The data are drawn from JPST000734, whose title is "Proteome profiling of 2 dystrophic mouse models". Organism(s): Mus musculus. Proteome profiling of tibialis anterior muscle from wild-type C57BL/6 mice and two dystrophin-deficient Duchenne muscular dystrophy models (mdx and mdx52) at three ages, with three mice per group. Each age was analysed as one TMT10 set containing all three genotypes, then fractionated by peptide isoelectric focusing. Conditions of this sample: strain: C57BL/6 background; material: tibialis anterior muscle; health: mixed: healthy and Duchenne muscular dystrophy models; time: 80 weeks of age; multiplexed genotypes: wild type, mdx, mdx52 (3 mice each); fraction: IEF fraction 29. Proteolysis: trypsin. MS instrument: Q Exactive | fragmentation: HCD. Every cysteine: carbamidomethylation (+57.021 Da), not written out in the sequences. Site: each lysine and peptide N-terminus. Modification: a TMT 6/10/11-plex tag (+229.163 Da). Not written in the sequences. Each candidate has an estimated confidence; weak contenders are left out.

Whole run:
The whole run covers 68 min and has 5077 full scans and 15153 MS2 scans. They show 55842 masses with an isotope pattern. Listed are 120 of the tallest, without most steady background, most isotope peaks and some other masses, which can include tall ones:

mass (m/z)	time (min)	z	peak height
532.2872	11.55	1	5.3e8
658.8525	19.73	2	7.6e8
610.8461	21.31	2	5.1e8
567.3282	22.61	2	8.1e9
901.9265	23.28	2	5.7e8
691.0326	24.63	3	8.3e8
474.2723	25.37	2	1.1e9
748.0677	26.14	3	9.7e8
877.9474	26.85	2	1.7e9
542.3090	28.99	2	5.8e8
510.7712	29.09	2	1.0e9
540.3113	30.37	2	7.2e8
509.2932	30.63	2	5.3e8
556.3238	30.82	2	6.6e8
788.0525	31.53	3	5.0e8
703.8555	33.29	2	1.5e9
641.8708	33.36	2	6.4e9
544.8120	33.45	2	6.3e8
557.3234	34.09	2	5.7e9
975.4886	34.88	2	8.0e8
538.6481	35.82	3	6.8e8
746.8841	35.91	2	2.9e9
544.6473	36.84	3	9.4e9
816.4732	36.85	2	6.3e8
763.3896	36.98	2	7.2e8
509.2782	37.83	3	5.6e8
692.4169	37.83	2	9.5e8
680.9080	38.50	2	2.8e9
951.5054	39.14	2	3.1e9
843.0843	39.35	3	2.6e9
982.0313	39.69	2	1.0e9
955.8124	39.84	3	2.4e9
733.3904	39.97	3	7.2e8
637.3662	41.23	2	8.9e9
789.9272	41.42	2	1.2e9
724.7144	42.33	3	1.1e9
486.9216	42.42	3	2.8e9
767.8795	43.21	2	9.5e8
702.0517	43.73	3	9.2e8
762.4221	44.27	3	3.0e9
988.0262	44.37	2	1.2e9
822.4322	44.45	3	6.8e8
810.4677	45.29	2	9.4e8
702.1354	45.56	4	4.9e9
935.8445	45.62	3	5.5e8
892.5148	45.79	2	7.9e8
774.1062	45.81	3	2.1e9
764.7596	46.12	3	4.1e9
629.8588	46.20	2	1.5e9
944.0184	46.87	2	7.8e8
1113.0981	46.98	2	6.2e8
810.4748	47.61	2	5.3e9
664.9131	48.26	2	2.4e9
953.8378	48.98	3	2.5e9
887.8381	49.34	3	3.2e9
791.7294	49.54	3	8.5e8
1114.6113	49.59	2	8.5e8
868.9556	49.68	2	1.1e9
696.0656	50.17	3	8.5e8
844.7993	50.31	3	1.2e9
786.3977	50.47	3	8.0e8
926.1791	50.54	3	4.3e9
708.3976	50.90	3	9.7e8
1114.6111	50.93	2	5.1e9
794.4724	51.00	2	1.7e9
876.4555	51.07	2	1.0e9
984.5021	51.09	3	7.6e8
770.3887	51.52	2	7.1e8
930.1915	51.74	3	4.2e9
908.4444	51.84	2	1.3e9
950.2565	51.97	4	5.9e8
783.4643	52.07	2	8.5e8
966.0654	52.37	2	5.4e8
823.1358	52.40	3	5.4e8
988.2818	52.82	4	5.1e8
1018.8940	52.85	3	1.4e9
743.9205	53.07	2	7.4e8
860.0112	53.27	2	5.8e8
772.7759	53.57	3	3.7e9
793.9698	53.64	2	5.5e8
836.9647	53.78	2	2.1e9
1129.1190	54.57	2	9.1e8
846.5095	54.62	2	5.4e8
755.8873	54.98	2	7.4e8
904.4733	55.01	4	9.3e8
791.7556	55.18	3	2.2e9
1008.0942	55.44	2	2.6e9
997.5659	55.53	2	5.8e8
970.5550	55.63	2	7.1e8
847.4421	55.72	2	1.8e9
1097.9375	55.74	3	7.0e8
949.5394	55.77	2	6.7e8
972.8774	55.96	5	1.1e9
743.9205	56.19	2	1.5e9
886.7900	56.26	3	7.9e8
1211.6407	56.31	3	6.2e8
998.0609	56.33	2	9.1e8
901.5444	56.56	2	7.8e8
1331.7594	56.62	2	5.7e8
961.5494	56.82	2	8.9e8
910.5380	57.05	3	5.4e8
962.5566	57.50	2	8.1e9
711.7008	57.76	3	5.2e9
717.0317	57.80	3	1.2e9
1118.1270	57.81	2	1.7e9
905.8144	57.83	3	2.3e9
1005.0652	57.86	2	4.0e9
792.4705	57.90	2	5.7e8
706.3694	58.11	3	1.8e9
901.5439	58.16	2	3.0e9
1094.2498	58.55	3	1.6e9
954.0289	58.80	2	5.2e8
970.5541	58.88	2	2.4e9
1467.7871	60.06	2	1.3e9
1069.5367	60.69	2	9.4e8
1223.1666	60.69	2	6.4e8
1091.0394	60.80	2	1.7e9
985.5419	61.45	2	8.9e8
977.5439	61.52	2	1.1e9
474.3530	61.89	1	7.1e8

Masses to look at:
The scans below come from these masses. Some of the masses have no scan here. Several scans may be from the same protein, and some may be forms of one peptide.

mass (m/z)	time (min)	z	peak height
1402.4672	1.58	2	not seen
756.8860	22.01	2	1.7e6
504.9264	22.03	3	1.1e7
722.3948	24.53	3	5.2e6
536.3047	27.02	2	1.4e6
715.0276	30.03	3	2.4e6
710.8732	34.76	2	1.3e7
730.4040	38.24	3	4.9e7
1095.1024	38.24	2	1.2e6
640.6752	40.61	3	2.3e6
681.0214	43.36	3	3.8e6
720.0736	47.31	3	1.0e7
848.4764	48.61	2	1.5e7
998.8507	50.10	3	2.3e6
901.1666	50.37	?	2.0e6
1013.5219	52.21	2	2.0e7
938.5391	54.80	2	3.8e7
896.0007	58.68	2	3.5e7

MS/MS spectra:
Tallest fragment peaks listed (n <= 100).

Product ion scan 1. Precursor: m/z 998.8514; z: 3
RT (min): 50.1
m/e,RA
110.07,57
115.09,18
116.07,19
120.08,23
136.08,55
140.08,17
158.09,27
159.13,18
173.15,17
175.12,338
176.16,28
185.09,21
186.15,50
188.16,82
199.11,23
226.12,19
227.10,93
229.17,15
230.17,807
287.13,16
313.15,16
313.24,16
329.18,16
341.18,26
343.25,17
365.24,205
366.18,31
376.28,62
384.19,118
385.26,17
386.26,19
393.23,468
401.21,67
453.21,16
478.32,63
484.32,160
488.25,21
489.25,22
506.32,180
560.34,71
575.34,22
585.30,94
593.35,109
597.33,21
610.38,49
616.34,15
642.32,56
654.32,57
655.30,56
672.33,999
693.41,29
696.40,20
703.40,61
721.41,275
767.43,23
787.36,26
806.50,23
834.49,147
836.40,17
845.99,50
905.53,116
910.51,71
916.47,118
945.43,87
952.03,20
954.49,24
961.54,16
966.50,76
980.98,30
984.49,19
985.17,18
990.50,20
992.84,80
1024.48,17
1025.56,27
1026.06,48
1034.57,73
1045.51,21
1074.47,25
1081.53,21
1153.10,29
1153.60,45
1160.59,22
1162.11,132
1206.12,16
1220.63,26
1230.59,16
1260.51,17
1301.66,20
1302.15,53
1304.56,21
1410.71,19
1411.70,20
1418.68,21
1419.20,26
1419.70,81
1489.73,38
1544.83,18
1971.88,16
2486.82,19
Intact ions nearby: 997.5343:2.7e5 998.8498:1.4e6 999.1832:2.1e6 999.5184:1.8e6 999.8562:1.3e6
Peak labels:
672.33,y6
230.17,intact tag
393.23,b1
175.12,y1
721.41,b4
365.24,a1
506.32,b2
834.49,b5
1162.11,b17^2
384.19,y3-NH3
916.47,y15^2
905.53,b6
593.35,b3
585.30,y5
227.10,internal PE
945.43,y9
992.84,precursor-H2O^3
1034.57,b7
910.51,b12^2
401.21,y3
478.32,a2
703.40,b4-H2O
654.32,y6-H2O
655.30,y6-NH3
136.08,immonium Y
1302.15,y22^2 iso1
845.99,b11^2
1026.06,b14^2 iso1
1153.60,b17-NH3^2
980.98,y16^2
693.41,a4
1153.10,b17-H2O^2
158.09,y1-NH3
1025.56,b14^2
787.36,y7
1220.63,b9
1074.47,y10
199.11,internal PE-CO
806.50,a5
575.34,b3-H2O
488.25,y4
185.09,internal SP
1045.51,y17^2
1304.56,y12
952.03,b13-H2O^2
1301.66,y22^2
1410.71,b22^2
287.13,y2-NH3
329.18,internal LSQ
Top candidate: YLSQLAEEGLKETEGTDSPSPER (prob. 99%)
Source protein: RNA-binding protein 20 (Rbm20, Q3UQS8)

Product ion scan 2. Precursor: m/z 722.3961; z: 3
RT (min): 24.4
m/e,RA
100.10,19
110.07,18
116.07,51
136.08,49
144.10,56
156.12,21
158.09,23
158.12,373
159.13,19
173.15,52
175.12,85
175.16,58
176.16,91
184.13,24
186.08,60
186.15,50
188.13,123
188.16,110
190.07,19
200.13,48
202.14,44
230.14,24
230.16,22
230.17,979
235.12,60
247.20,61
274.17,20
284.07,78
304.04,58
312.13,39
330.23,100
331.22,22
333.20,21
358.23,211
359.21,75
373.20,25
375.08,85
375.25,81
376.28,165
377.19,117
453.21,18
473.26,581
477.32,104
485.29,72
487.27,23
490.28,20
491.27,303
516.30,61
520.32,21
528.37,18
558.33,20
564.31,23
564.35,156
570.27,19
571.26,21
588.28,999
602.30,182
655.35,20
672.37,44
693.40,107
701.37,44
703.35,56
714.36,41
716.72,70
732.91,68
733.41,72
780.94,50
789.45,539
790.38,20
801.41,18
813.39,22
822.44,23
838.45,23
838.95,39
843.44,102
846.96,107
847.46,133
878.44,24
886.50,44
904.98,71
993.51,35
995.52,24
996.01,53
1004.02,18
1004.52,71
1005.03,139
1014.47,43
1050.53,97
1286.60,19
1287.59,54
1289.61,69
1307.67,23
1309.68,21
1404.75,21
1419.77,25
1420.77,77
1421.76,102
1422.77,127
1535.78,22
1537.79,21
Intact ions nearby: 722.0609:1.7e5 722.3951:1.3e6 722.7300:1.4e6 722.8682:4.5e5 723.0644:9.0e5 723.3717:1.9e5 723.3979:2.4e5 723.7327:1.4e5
Peak labels:
588.28,b3
230.17,intact tag
473.26,b2
789.45,y11^2
358.23,b1
376.28,y1
564.35,y3
847.46,y12^2 iso1
693.40,y4
846.96,y12^2
477.32,y2
330.23,a1
1050.53,y8
733.41,y10^2 iso1
716.72,precursor-NH3^3
732.91,y10^2
780.94,y11-NH3^2
672.37,b9^2
701.37,b4
838.95,y12-NH3^2 iso1
993.51,y7
838.45,y12-NH3^2
822.44,y5
230.16,y2-H2O^2
571.26,b3-NH3
274.17,y3-NH3^2
558.33,b6^2
570.27,b3-H2O
801.41,b11^2
528.37,internal LGK
Top candidate: QDDLGKGGNEESTK (prob. 99%)
Source protein: Superoxide dismutase [Cu-Zn] (Sod1, P08228)

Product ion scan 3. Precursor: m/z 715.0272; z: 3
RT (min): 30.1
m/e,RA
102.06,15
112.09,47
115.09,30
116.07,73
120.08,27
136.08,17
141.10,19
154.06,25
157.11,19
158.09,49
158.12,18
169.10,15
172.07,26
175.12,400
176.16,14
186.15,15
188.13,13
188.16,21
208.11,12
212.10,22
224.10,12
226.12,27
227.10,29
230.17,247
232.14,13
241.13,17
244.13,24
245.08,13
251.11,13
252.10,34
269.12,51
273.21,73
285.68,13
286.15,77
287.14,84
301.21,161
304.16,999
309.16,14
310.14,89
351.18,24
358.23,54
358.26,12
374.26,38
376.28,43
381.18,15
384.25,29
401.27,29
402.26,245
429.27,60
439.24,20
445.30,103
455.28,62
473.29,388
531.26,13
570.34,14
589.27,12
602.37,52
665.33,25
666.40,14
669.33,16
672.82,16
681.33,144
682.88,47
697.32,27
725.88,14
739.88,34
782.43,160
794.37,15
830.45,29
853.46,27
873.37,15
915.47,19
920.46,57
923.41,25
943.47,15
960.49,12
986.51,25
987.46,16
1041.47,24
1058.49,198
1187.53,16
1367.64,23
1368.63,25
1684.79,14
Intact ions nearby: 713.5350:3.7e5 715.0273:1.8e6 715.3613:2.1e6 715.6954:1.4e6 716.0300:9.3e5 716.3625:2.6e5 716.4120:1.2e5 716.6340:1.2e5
Peak labels:
304.16,y2
175.12,y1
473.29,b3
230.17,intact tag
402.26,b2
301.21,b1
782.43,b6
681.33,y11^2
445.30,a3
310.14,internal PPD
287.14,y2-NH3
286.15,y2-H2O
273.21,a1
455.28,b3-H2O
920.46,b15^2
158.09,y1-NH3
112.09,immonium R-NH3
374.26,a2
739.88,b12^2
384.25,b2-H2O
120.08,immonium F
853.46,b7
923.41,y7
665.33,y5
212.10,internal PN
439.24,internal APNR
157.11,y1-H2O
141.10,internal AP-CO
672.82,y11-NH3^2
102.06,immonium E
169.10,internal AP
794.37,y6
381.18,internal APPD
570.34,b4
245.08,internal DE
Top candidate: ATAPPDAPNREEVFDER (prob. 99%)
Source protein: Vinculin (Vcl, Q64727)

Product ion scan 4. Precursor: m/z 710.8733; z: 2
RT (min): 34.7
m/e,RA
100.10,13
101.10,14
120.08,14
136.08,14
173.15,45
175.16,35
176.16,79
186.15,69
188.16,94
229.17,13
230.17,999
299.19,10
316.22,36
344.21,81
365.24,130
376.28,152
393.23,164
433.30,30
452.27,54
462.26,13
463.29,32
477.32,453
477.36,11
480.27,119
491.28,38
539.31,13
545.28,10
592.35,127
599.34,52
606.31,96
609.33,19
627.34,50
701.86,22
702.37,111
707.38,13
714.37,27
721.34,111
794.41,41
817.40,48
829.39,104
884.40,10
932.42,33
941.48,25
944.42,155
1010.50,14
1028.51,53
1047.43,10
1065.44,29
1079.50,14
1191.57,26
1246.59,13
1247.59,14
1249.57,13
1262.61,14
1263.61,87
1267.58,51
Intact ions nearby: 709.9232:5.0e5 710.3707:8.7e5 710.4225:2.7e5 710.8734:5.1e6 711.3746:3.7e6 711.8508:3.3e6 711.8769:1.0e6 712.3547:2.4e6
Peak labels:
230.17,intact tag
477.32,y2
393.23,b1
944.42,b6
376.28,y1
365.24,a1
592.35,y3
480.27,b2
829.39,b5
452.27,a2
1028.51,y7
599.34,a3
627.34,b3
794.41,y5
714.37,b4
941.48,y6
701.86,precursor-H2O^2
609.33,b3-H2O
136.08,immonium Y
120.08,immonium F
1010.50,y7-H2O
707.38,y4
462.26,b2-H2O
Top candidate: YSFSDDTK (prob. 99%)
Source protein: Sorbin and SH3 domain-containing protein 1 (Sorbs1, Q62417)

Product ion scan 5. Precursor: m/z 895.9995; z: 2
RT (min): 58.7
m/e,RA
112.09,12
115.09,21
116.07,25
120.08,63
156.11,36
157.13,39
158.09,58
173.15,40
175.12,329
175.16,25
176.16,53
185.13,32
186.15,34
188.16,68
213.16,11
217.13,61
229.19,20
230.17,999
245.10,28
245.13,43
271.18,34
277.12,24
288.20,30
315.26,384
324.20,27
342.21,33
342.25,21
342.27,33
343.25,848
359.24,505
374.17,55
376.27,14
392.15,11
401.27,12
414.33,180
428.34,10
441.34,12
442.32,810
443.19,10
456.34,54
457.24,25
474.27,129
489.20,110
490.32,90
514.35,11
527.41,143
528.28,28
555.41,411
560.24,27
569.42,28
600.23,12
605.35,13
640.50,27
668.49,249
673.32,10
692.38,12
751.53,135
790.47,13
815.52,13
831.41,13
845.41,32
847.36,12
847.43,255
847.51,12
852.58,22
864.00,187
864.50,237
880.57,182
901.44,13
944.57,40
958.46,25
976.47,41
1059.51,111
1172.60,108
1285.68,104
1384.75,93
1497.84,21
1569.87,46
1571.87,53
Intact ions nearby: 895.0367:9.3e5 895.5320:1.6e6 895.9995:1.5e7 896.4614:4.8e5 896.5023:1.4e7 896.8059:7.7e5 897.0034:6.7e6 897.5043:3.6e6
Peak labels:
230.17,intact tag
343.25,b1
442.32,b2
359.24,y3
555.41,b3
315.26,a1
175.12,y1
847.43,y7
668.49,b4
864.50,precursor-CH4SO^2 iso1
864.00,precursor-CH4SO^2
880.57,b6-CH4SO
414.33,a2
527.41,a3
751.53,b5-CH4SO
474.27,y4
1059.51,y9-CH4SO
489.20,internal PFED
1172.60,y10-CH4SO
1285.68,y11-CH4SO
1384.75,y12-CH4SO
120.08,immonium F
217.13,internal PF-CO
158.09,y1-NH3
374.17,internal EPF
245.13,internal PF
976.47,y8
944.57,b6
157.13,internal AL-CO
271.18,y2-NH3
342.21,y3-NH3
185.13,internal AL
288.20,y2
560.24,internal PFEDA
640.50,a4
958.46,y8-H2O
457.24,y4-NH3
277.12,internal FE
815.52,b5
112.09,immonium R-NH3
213.16,internal VI
392.15,internal FED
673.32,internal PFEDAL
Top candidate: LVILM[+15.9949]EPFEDALR (prob. 99%)
Source protein: Long-chain-fatty-acid--CoA ligase 6 (Acsl6, Q91WC3)

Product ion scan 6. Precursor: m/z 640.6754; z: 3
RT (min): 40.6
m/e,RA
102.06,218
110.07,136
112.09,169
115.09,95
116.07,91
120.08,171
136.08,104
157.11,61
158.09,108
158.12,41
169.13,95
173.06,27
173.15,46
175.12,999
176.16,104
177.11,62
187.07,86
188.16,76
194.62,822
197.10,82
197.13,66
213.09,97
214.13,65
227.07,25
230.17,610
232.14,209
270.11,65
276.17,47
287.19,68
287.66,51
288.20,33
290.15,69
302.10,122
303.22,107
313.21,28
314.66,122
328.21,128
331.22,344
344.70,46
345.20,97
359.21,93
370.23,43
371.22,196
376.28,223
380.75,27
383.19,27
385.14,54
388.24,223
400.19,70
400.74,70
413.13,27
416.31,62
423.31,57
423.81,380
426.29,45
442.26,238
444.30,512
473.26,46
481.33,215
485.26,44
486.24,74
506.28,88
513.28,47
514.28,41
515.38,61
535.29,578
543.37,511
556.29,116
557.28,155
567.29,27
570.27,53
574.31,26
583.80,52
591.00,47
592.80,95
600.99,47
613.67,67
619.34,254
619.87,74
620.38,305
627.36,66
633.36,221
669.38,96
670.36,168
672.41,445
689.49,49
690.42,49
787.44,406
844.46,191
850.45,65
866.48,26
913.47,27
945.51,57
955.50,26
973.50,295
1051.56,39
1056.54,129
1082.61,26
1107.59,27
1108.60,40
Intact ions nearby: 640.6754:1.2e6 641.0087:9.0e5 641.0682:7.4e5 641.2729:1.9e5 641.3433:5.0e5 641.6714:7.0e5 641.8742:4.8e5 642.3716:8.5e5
Peak labels:
175.12,y1
194.62,y3^2
230.17,intact tag
535.29,y10-CH4SO^2
444.30,b2
543.37,b3
672.41,b4
787.44,b5
331.22,b1
973.50,b7
619.34,precursor-CH4SO^3
388.24,y3
102.06,immonium E
371.22,y3-NH3
844.46,b6
112.09,immonium R-NH3
670.36,y6-NH3
557.28,y5-NH3
1056.54,b8-CH4SO
302.10,internal EN[+0.9840]G
556.29,y5-H2O
158.09,y1-NH3
303.22,a1
669.38,y6-H2O
187.07,internal GE
486.24,y4-NH3
400.19,internal ADGR
400.74,y7^2
214.13,internal GR
416.31,a2
157.11,y1-H2O
515.38,a3
945.51,a7
287.66,y5^2
426.29,b2-H2O
485.26,y4-H2O
370.23,y3-H2O
313.21,y2-H2O
567.29,y10^2
173.06,internal N[+0.9840]G
955.50,b7-H2O
574.31,y5
Top candidate: TLVEN[+0.9840]GEM[+15.9949]ILADGRR (prob. 95%)
Source protein: von Willebrand factor A domain-containing protein 8 (Vwa8, Q8CC88)

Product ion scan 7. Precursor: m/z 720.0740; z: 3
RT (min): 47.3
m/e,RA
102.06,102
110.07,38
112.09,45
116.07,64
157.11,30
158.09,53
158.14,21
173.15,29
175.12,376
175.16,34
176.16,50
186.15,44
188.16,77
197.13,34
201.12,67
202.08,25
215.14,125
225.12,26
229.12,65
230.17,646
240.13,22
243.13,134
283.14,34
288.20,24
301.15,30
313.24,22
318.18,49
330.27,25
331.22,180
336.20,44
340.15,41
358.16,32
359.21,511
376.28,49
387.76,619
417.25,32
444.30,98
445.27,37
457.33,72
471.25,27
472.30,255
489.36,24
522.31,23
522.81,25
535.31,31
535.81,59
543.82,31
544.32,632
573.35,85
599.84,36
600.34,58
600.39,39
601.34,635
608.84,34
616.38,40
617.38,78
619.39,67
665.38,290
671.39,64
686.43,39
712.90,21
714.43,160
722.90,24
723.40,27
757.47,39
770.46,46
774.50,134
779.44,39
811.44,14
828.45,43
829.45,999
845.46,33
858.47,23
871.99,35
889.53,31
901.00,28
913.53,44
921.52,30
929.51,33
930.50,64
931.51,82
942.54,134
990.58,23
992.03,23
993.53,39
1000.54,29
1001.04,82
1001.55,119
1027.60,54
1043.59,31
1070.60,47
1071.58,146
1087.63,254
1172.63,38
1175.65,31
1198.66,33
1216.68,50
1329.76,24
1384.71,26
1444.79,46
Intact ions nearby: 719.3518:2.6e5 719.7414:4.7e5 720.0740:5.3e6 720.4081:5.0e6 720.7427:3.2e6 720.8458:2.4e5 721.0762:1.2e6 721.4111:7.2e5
Peak labels:
829.45,b5
230.17,intact tag
601.34,b3
544.32,y7^2
387.76,y4^2
359.21,b1
175.12,y1
665.38,y9^2
472.30,b2
1087.63,y7
331.22,a1
714.43,b4
1071.58,b7
243.13,internal IE
942.54,b6
774.50,y4
215.14,internal IE-CO
102.06,immonium E
444.30,a2
573.35,a3
457.33,internal KV
201.12,internal ID-CO
229.12,internal ID
671.39,internal PTDK
535.81,y7-NH3^2
158.09,y1-NH3
1216.68,y8
318.18,y2
1070.60,y7-NH3
1444.79,y10
770.46,internal PTDKV
112.09,immonium R-NH3
913.53,internal PTDKVE[+14.0157]
340.15,internal EID-H2O
686.43,a4
779.44,y11^2
600.39,internal KVE[+14.0157]
445.27,y5^2
599.84,y8-H2O^2
608.84,y8^2
1198.66,y8-H2O
417.25,y3
358.16,internal EID
889.53,y5
535.31,y7-H2O^2
301.15,y2-NH3
157.11,y1-H2O
723.40,y10^2 iso1
471.25,internal IEID
1384.71,b10
225.12,internal IE-H2O
1329.76,y9
722.90,y10^2
990.58,y6
811.44,b5-H2O
Top candidate: EIEIDIEPTDKVE[+14.0157]R (prob. 90%)
Source protein: Ubiquitin-like protein NEDD8 (Nedd8, P29595)

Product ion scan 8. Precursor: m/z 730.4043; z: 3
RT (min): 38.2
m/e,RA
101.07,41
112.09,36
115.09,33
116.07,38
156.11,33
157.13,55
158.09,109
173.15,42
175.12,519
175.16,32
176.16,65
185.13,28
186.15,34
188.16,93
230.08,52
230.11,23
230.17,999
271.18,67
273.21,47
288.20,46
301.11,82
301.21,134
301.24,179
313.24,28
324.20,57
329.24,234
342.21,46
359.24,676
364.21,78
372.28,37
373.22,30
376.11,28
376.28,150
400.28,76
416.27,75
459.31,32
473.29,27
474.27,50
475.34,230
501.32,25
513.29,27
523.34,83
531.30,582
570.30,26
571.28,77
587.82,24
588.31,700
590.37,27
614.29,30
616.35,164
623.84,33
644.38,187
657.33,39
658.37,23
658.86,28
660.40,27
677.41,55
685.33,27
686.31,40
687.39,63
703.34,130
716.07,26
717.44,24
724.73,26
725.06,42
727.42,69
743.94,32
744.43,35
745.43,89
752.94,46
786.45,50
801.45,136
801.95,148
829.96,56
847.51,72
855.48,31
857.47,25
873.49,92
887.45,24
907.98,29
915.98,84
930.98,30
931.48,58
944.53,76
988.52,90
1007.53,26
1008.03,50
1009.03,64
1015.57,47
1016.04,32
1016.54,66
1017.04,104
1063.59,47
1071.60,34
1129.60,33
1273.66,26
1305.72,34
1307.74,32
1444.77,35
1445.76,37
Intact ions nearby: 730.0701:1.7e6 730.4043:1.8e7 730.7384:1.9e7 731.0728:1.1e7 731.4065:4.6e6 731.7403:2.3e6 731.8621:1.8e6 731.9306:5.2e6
Peak labels:
230.17,intact tag
588.31,y5
359.24,y3
531.30,b3
175.12,y1
329.24,b1
644.38,b4
301.24,a1
801.95,b11^2 iso1
801.45,b11^2
703.34,y6
158.09,y1-NH3
873.49,b6
745.43,b5
915.98,b13^2
301.11,internal NDA
571.28,y5-NH3
944.53,b7
416.27,b2
727.42,b5-H2O
271.18,y2-NH3
931.48,y15^2 iso1
829.96,y13^2
157.13,internal AL-CO
230.08,internal N[+0.9840]N
474.27,y4
1015.57,b8
288.20,y2
342.21,y3-NH3
725.06,precursor-NH3^3 iso1
101.07,immonium Q
686.31,y6-NH3
112.09,immonium R-NH3
744.43,b10^2 iso1
1444.77,y11
1129.60,b9
743.94,b10^2
855.48,b6-H2O
930.98,y15^2
185.13,internal AL
658.86,y10^2
513.29,b3-H2O
473.29,internal KN[+0.9840]
685.33,y6-H2O
570.30,y5-H2O
724.73,precursor-NH3^3
717.44,a5
587.82,y8^2
658.37,internal ANKN[+0.9840]
230.11,internal TQ
Top candidate: VSDLTQAANKN[+0.9840]NDALR (prob. 99%)
Source protein: Desmin (Des, P31001)

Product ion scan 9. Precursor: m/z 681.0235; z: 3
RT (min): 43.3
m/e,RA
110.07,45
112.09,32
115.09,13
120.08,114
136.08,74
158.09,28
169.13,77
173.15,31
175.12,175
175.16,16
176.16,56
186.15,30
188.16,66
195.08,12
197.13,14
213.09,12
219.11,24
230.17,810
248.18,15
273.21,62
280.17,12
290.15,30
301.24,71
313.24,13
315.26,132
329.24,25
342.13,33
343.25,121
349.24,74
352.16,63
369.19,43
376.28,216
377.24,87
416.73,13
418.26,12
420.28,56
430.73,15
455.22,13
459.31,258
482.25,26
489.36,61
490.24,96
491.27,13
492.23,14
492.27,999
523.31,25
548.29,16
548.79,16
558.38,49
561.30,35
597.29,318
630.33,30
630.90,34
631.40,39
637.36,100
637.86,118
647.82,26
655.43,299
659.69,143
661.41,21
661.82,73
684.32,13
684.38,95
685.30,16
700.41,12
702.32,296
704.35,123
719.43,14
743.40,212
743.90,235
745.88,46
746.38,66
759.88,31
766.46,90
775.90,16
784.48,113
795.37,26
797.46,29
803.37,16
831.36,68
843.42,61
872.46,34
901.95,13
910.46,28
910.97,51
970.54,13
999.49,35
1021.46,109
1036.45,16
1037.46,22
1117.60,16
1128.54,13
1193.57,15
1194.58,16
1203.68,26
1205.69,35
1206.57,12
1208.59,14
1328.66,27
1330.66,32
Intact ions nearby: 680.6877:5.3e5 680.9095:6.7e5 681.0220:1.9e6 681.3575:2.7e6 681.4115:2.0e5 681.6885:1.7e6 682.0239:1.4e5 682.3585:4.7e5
Peak labels:
492.27,b2
230.17,intact tag
597.29,b8^2
655.43,y4-CH4SO
702.32,internal PDRFAD
459.31,y2-CH4SO
376.28,y1
659.69,precursor-CH4SO^3
704.35,b4
120.08,immonium F
784.48,y5-CH4SO
490.24,internal DRFA
377.24,b1
349.24,a1
661.82,b9^2
843.42,b5-NH3
558.38,y3-CH4SO
369.19,internal PDR
342.13,internal DEP
112.09,immonium R-NH3
759.88,b11^2
482.25,y6^2
523.31,y2
1194.58,b8 iso1
430.73,b5^2
1193.57,b8
719.43,y4
970.54,y7-CH4SO
Top candidate: FDPDRFADEPVM[+15.9949]K (prob. 99%)
Source protein: Cytochrome P450 20A1 (Cyp20a1, Q8BKE6)

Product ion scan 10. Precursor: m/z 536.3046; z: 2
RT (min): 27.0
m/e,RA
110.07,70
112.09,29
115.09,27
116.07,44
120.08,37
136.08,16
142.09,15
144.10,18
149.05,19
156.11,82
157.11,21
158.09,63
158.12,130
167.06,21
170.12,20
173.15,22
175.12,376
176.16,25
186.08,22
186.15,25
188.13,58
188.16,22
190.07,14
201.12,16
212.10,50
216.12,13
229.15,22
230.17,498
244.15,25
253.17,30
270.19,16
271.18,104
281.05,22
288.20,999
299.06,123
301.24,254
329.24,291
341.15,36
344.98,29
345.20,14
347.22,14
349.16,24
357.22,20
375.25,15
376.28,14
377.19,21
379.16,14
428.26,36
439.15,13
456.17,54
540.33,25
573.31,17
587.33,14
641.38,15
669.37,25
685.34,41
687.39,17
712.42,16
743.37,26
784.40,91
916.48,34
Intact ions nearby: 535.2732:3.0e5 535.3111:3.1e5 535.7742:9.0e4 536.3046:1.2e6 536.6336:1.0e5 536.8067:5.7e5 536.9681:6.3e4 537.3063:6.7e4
Peak labels:
288.20,y2
230.17,intact tag
175.12,y1
329.24,b1
301.24,a1
271.18,y2-NH3
784.40,b5
158.09,y1-NH3
456.17,internal PNEN[+0.9840]
212.10,internal PN
341.15,internal PNE
112.09,immonium R-NH3
743.37,y6
669.37,b4
540.33,b3
157.11,y1-H2O
270.19,y2-H2O
641.38,a4
Top candidate: VPNEN[+0.9840]IR (prob. 98%)
Source protein: Histone-lysine N-methyltransferase Smyd1 (Smyd1, P97443)

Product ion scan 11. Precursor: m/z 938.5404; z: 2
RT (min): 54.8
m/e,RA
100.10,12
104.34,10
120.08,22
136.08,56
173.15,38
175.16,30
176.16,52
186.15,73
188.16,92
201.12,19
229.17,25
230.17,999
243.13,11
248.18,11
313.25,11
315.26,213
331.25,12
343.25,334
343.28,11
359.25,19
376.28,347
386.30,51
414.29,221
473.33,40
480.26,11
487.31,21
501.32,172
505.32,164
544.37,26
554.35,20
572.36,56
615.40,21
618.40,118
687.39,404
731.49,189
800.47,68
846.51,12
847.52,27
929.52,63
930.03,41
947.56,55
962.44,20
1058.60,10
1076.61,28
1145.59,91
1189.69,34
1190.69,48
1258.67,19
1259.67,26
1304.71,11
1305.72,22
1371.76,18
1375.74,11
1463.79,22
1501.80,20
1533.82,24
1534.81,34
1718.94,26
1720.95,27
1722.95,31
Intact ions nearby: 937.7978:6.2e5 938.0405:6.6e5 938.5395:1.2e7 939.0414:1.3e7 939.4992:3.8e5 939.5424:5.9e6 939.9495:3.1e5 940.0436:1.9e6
Peak labels:
230.17,intact tag
687.39,b5
376.28,y1
343.25,b1
414.29,b2
315.26,a1
731.49,y4
501.32,b3
505.32,y2
618.40,y3
1145.59,b9
800.47,b6
929.52,b7
572.36,b4
947.56,y6
386.30,a2
1190.69,y8 iso1
930.03,precursor-NH3^2
473.33,a3
1189.69,y8
1534.81,y12 iso1
1076.61,y7
544.37,a4
1259.67,b10 iso1
1533.82,y12
487.31,y2-H2O
554.35,b4-H2O
359.25,y1-NH3
1258.67,b10
1371.76,b11
846.51,y5
1375.74,y10
243.13,internal IE
1304.71,y9
1058.60,y7-H2O
Top candidate: LASADIETDLLEK (prob. 75%); else other (prob. 25%)

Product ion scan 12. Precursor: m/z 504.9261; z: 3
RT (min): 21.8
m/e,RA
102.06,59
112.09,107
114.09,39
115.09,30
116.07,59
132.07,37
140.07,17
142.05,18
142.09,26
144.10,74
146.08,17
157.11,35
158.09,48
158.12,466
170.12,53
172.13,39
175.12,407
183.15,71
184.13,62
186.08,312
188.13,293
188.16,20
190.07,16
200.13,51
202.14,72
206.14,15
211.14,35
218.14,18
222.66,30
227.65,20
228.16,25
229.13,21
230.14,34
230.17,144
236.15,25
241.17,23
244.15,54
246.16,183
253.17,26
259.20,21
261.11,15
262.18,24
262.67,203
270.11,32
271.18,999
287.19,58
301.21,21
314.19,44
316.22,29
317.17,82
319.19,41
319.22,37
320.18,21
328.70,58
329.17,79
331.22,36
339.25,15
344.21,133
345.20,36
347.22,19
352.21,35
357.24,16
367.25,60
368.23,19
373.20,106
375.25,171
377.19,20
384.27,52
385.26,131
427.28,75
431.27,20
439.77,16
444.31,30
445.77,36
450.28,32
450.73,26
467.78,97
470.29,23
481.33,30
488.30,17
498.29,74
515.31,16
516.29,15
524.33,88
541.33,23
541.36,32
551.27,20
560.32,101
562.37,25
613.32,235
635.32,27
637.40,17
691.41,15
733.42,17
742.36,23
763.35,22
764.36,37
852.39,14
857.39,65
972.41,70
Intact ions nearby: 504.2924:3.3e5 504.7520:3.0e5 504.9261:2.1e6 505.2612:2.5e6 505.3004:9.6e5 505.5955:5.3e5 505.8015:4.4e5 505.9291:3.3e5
Peak labels:
271.18,y4^2
175.12,y1
613.32,b5
262.67,y4-NH3^2
230.17,intact tag
344.21,b2
112.09,immonium R-NH3
524.33,y4-NH3
427.28,y3-NH3
498.29,b4
972.41,b8
857.39,b7
367.25,internal PLR
102.06,immonium E
287.19,b1
328.70,y5^2
158.09,y1-NH3
314.19,y2-NH3
331.22,y2
157.11,y1-H2O
270.11,internal PGD
222.66,y3^2
444.31,y3
316.22,a2
450.73,y7^2
470.29,a4
742.36,b6
259.20,a1
320.18,y5-NH3^2
Top candidate: GGPGDEDDPLRR (prob. 99%)
Source protein: Band 3 anion transport protein (Slc4a1, P04919)

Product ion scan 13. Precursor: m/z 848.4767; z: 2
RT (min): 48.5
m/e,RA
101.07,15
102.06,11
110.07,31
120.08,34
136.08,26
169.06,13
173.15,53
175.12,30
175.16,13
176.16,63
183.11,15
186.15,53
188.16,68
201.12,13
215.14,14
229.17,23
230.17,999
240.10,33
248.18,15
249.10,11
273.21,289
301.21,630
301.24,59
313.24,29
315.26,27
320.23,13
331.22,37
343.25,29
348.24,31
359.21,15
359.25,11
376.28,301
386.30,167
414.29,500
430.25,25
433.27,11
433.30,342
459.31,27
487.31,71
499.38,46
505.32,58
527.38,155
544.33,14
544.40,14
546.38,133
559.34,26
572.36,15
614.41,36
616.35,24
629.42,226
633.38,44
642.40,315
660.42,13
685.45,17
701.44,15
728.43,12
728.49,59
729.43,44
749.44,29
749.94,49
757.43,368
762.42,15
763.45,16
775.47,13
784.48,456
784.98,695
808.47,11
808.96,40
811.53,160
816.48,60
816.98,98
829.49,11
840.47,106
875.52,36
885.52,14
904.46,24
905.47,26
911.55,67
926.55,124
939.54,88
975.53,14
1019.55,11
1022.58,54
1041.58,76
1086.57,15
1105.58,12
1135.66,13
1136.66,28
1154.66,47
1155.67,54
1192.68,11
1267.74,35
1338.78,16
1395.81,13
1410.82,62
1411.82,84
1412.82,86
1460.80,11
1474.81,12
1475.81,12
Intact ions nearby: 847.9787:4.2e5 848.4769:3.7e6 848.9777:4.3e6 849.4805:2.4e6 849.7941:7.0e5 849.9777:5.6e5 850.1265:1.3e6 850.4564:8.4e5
Peak labels:
230.17,intact tag
301.21,b1
414.29,b2
757.43,b5
433.30,y2
642.40,b4
376.28,y1
273.21,a1
629.42,y4-CH4SO
386.30,a2
527.38,b3
546.38,y3
840.47,b6-CH4SO
816.98,precursor-CH4SO^2 iso1
939.54,b7-CH4SO
816.48,precursor-CH4SO^2
728.49,y5-CH4SO
499.38,a3
729.43,a5
875.52,y6-CH4SO
614.41,a4
905.47,b6 iso1
904.46,b6
1086.57,b8-CH4SO
1105.58,y8-CH4SO
359.25,y1-NH3
Top candidate: AILDDM[+15.9949]VM[+15.9949]LGK (prob. 99%)
Source protein: Long-chain-fatty-acid--CoA ligase 6 (Acsl6, Q91WC3)

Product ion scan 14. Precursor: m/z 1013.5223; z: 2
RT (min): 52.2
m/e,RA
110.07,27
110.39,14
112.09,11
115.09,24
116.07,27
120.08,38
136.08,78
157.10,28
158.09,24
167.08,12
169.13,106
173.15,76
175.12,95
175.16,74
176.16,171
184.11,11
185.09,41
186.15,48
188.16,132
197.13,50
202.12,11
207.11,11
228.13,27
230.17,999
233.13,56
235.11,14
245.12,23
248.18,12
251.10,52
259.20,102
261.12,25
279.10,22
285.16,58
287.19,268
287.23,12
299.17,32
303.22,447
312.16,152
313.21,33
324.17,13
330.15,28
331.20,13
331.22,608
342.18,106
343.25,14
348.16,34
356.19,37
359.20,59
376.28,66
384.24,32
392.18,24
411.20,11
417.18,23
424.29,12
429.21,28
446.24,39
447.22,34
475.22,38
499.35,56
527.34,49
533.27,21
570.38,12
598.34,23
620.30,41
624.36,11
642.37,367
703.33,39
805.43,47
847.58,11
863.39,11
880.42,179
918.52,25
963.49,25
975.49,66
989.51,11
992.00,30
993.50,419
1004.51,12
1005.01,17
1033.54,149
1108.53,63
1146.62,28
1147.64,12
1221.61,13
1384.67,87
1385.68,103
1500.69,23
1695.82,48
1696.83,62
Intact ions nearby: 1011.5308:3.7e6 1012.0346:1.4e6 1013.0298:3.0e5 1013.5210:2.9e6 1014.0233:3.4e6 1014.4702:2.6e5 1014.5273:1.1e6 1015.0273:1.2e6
Peak labels:
230.17,intact tag
331.22,b1
303.22,a1
993.50,y9
642.37,b4
880.42,y8
312.16,internal PVD
1033.54,b7
342.18,y3-NH3
169.13,internal PV-CO
1385.68,y12 iso1
175.12,y1
1384.67,y12
136.08,immonium Y
975.49,y9-H2O
1108.53,y10
1696.83,y15 iso1
359.20,y3
233.13,internal PY-CO
499.35,a3
251.10,internal YS
197.13,internal PV
527.34,b3
1695.82,y15
805.43,b5
185.09,internal SP
620.30,y6
446.24,y4
703.33,internal PVDYID
475.22,internal PVDY
348.16,internal PYS
429.21,y4-NH3
1146.62,b8
330.15,internal PYS-H2O
157.10,internal SP-CO
918.52,b6
261.12,internal PY
392.18,internal DYI
158.09,y1-NH3
245.12,y2-NH3
279.10,internal DY
533.27,y5
1005.01,precursor-NH3^2
1221.61,y11
167.08,internal SP-H2O
1004.51,precursor-H2O^2
112.09,immonium R-NH3
624.36,b4-H2O
863.39,y8-NH3
Top candidate: TPVDYIDLPYSSSPSR (prob. 99%)
Source protein: Sorbin and SH3 domain-containing protein 1 (Sorbs1, Q62417)

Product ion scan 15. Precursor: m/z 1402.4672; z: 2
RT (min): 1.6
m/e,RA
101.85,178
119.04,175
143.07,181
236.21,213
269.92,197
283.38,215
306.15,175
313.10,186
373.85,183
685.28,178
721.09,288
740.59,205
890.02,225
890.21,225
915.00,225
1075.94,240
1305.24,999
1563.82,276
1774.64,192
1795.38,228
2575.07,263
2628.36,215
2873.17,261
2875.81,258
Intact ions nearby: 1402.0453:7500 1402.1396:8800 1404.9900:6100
Peak labels: no ion series assigned
Top candidate: not identified

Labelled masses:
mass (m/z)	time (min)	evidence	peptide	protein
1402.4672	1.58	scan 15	unknown	-
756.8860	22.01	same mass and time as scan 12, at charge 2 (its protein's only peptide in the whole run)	GGPGDEDDPLRR	Slc4a1 (rests on one peptide)
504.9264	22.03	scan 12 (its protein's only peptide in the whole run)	GGPGDEDDPLRR	Slc4a1 (rests on one peptide)
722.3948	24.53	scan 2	QDDLGKGGNEESTK	Sod1
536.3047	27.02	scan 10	VPNEN[+0.9840]IR	Smyd1
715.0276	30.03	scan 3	ATAPPDAPNREEVFDER	Vcl
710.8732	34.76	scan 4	YSFSDDTK	Sorbs1
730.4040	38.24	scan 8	VSDLTQAANKN[+0.9840]NDALR	Des
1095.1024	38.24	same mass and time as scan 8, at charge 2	VSDLTQAANKN[+0.9840]NDALR	Des
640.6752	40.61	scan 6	TLVEN[+0.9840]GEM[+15.9949]ILADGRR	Vwa8
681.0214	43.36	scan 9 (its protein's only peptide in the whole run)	FDPDRFADEPVM[+15.9949]K	Cyp20a1 (rests on one peptide)
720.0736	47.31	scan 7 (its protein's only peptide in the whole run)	EIEIDIEPTDKVE[+14.0157]R	Nedd8 (rests on one peptide)
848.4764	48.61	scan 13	AILDDM[+15.9949]VM[+15.9949]LGK	Acsl6
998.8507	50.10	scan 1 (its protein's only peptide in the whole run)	YLSQLAEEGLKETEGTDSPSPER	Rbm20 (rests on one peptide)
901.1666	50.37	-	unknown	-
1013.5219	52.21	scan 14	TPVDYIDLPYSSSPSR	Sorbs1
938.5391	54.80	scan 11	LASADIETDLLEK (uncertain)	-
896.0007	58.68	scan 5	LVILM[+15.9949]EPFEDALR	Acsl6

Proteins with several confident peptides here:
- Scans 4 and 14: 2 peptides of Sorbin and SH3 domain-containing protein 1 (Sorbs1, Q62417). These scans cover residues 253-260 and 1189-1204 of its 1290 residues.
- Scans 5 and 13: 2 peptides of Long-chain-fatty-acid--CoA ligase 6 (Acsl6, Q91WC3). These scans cover residues 223-235 and 633-643 of its 697 residues.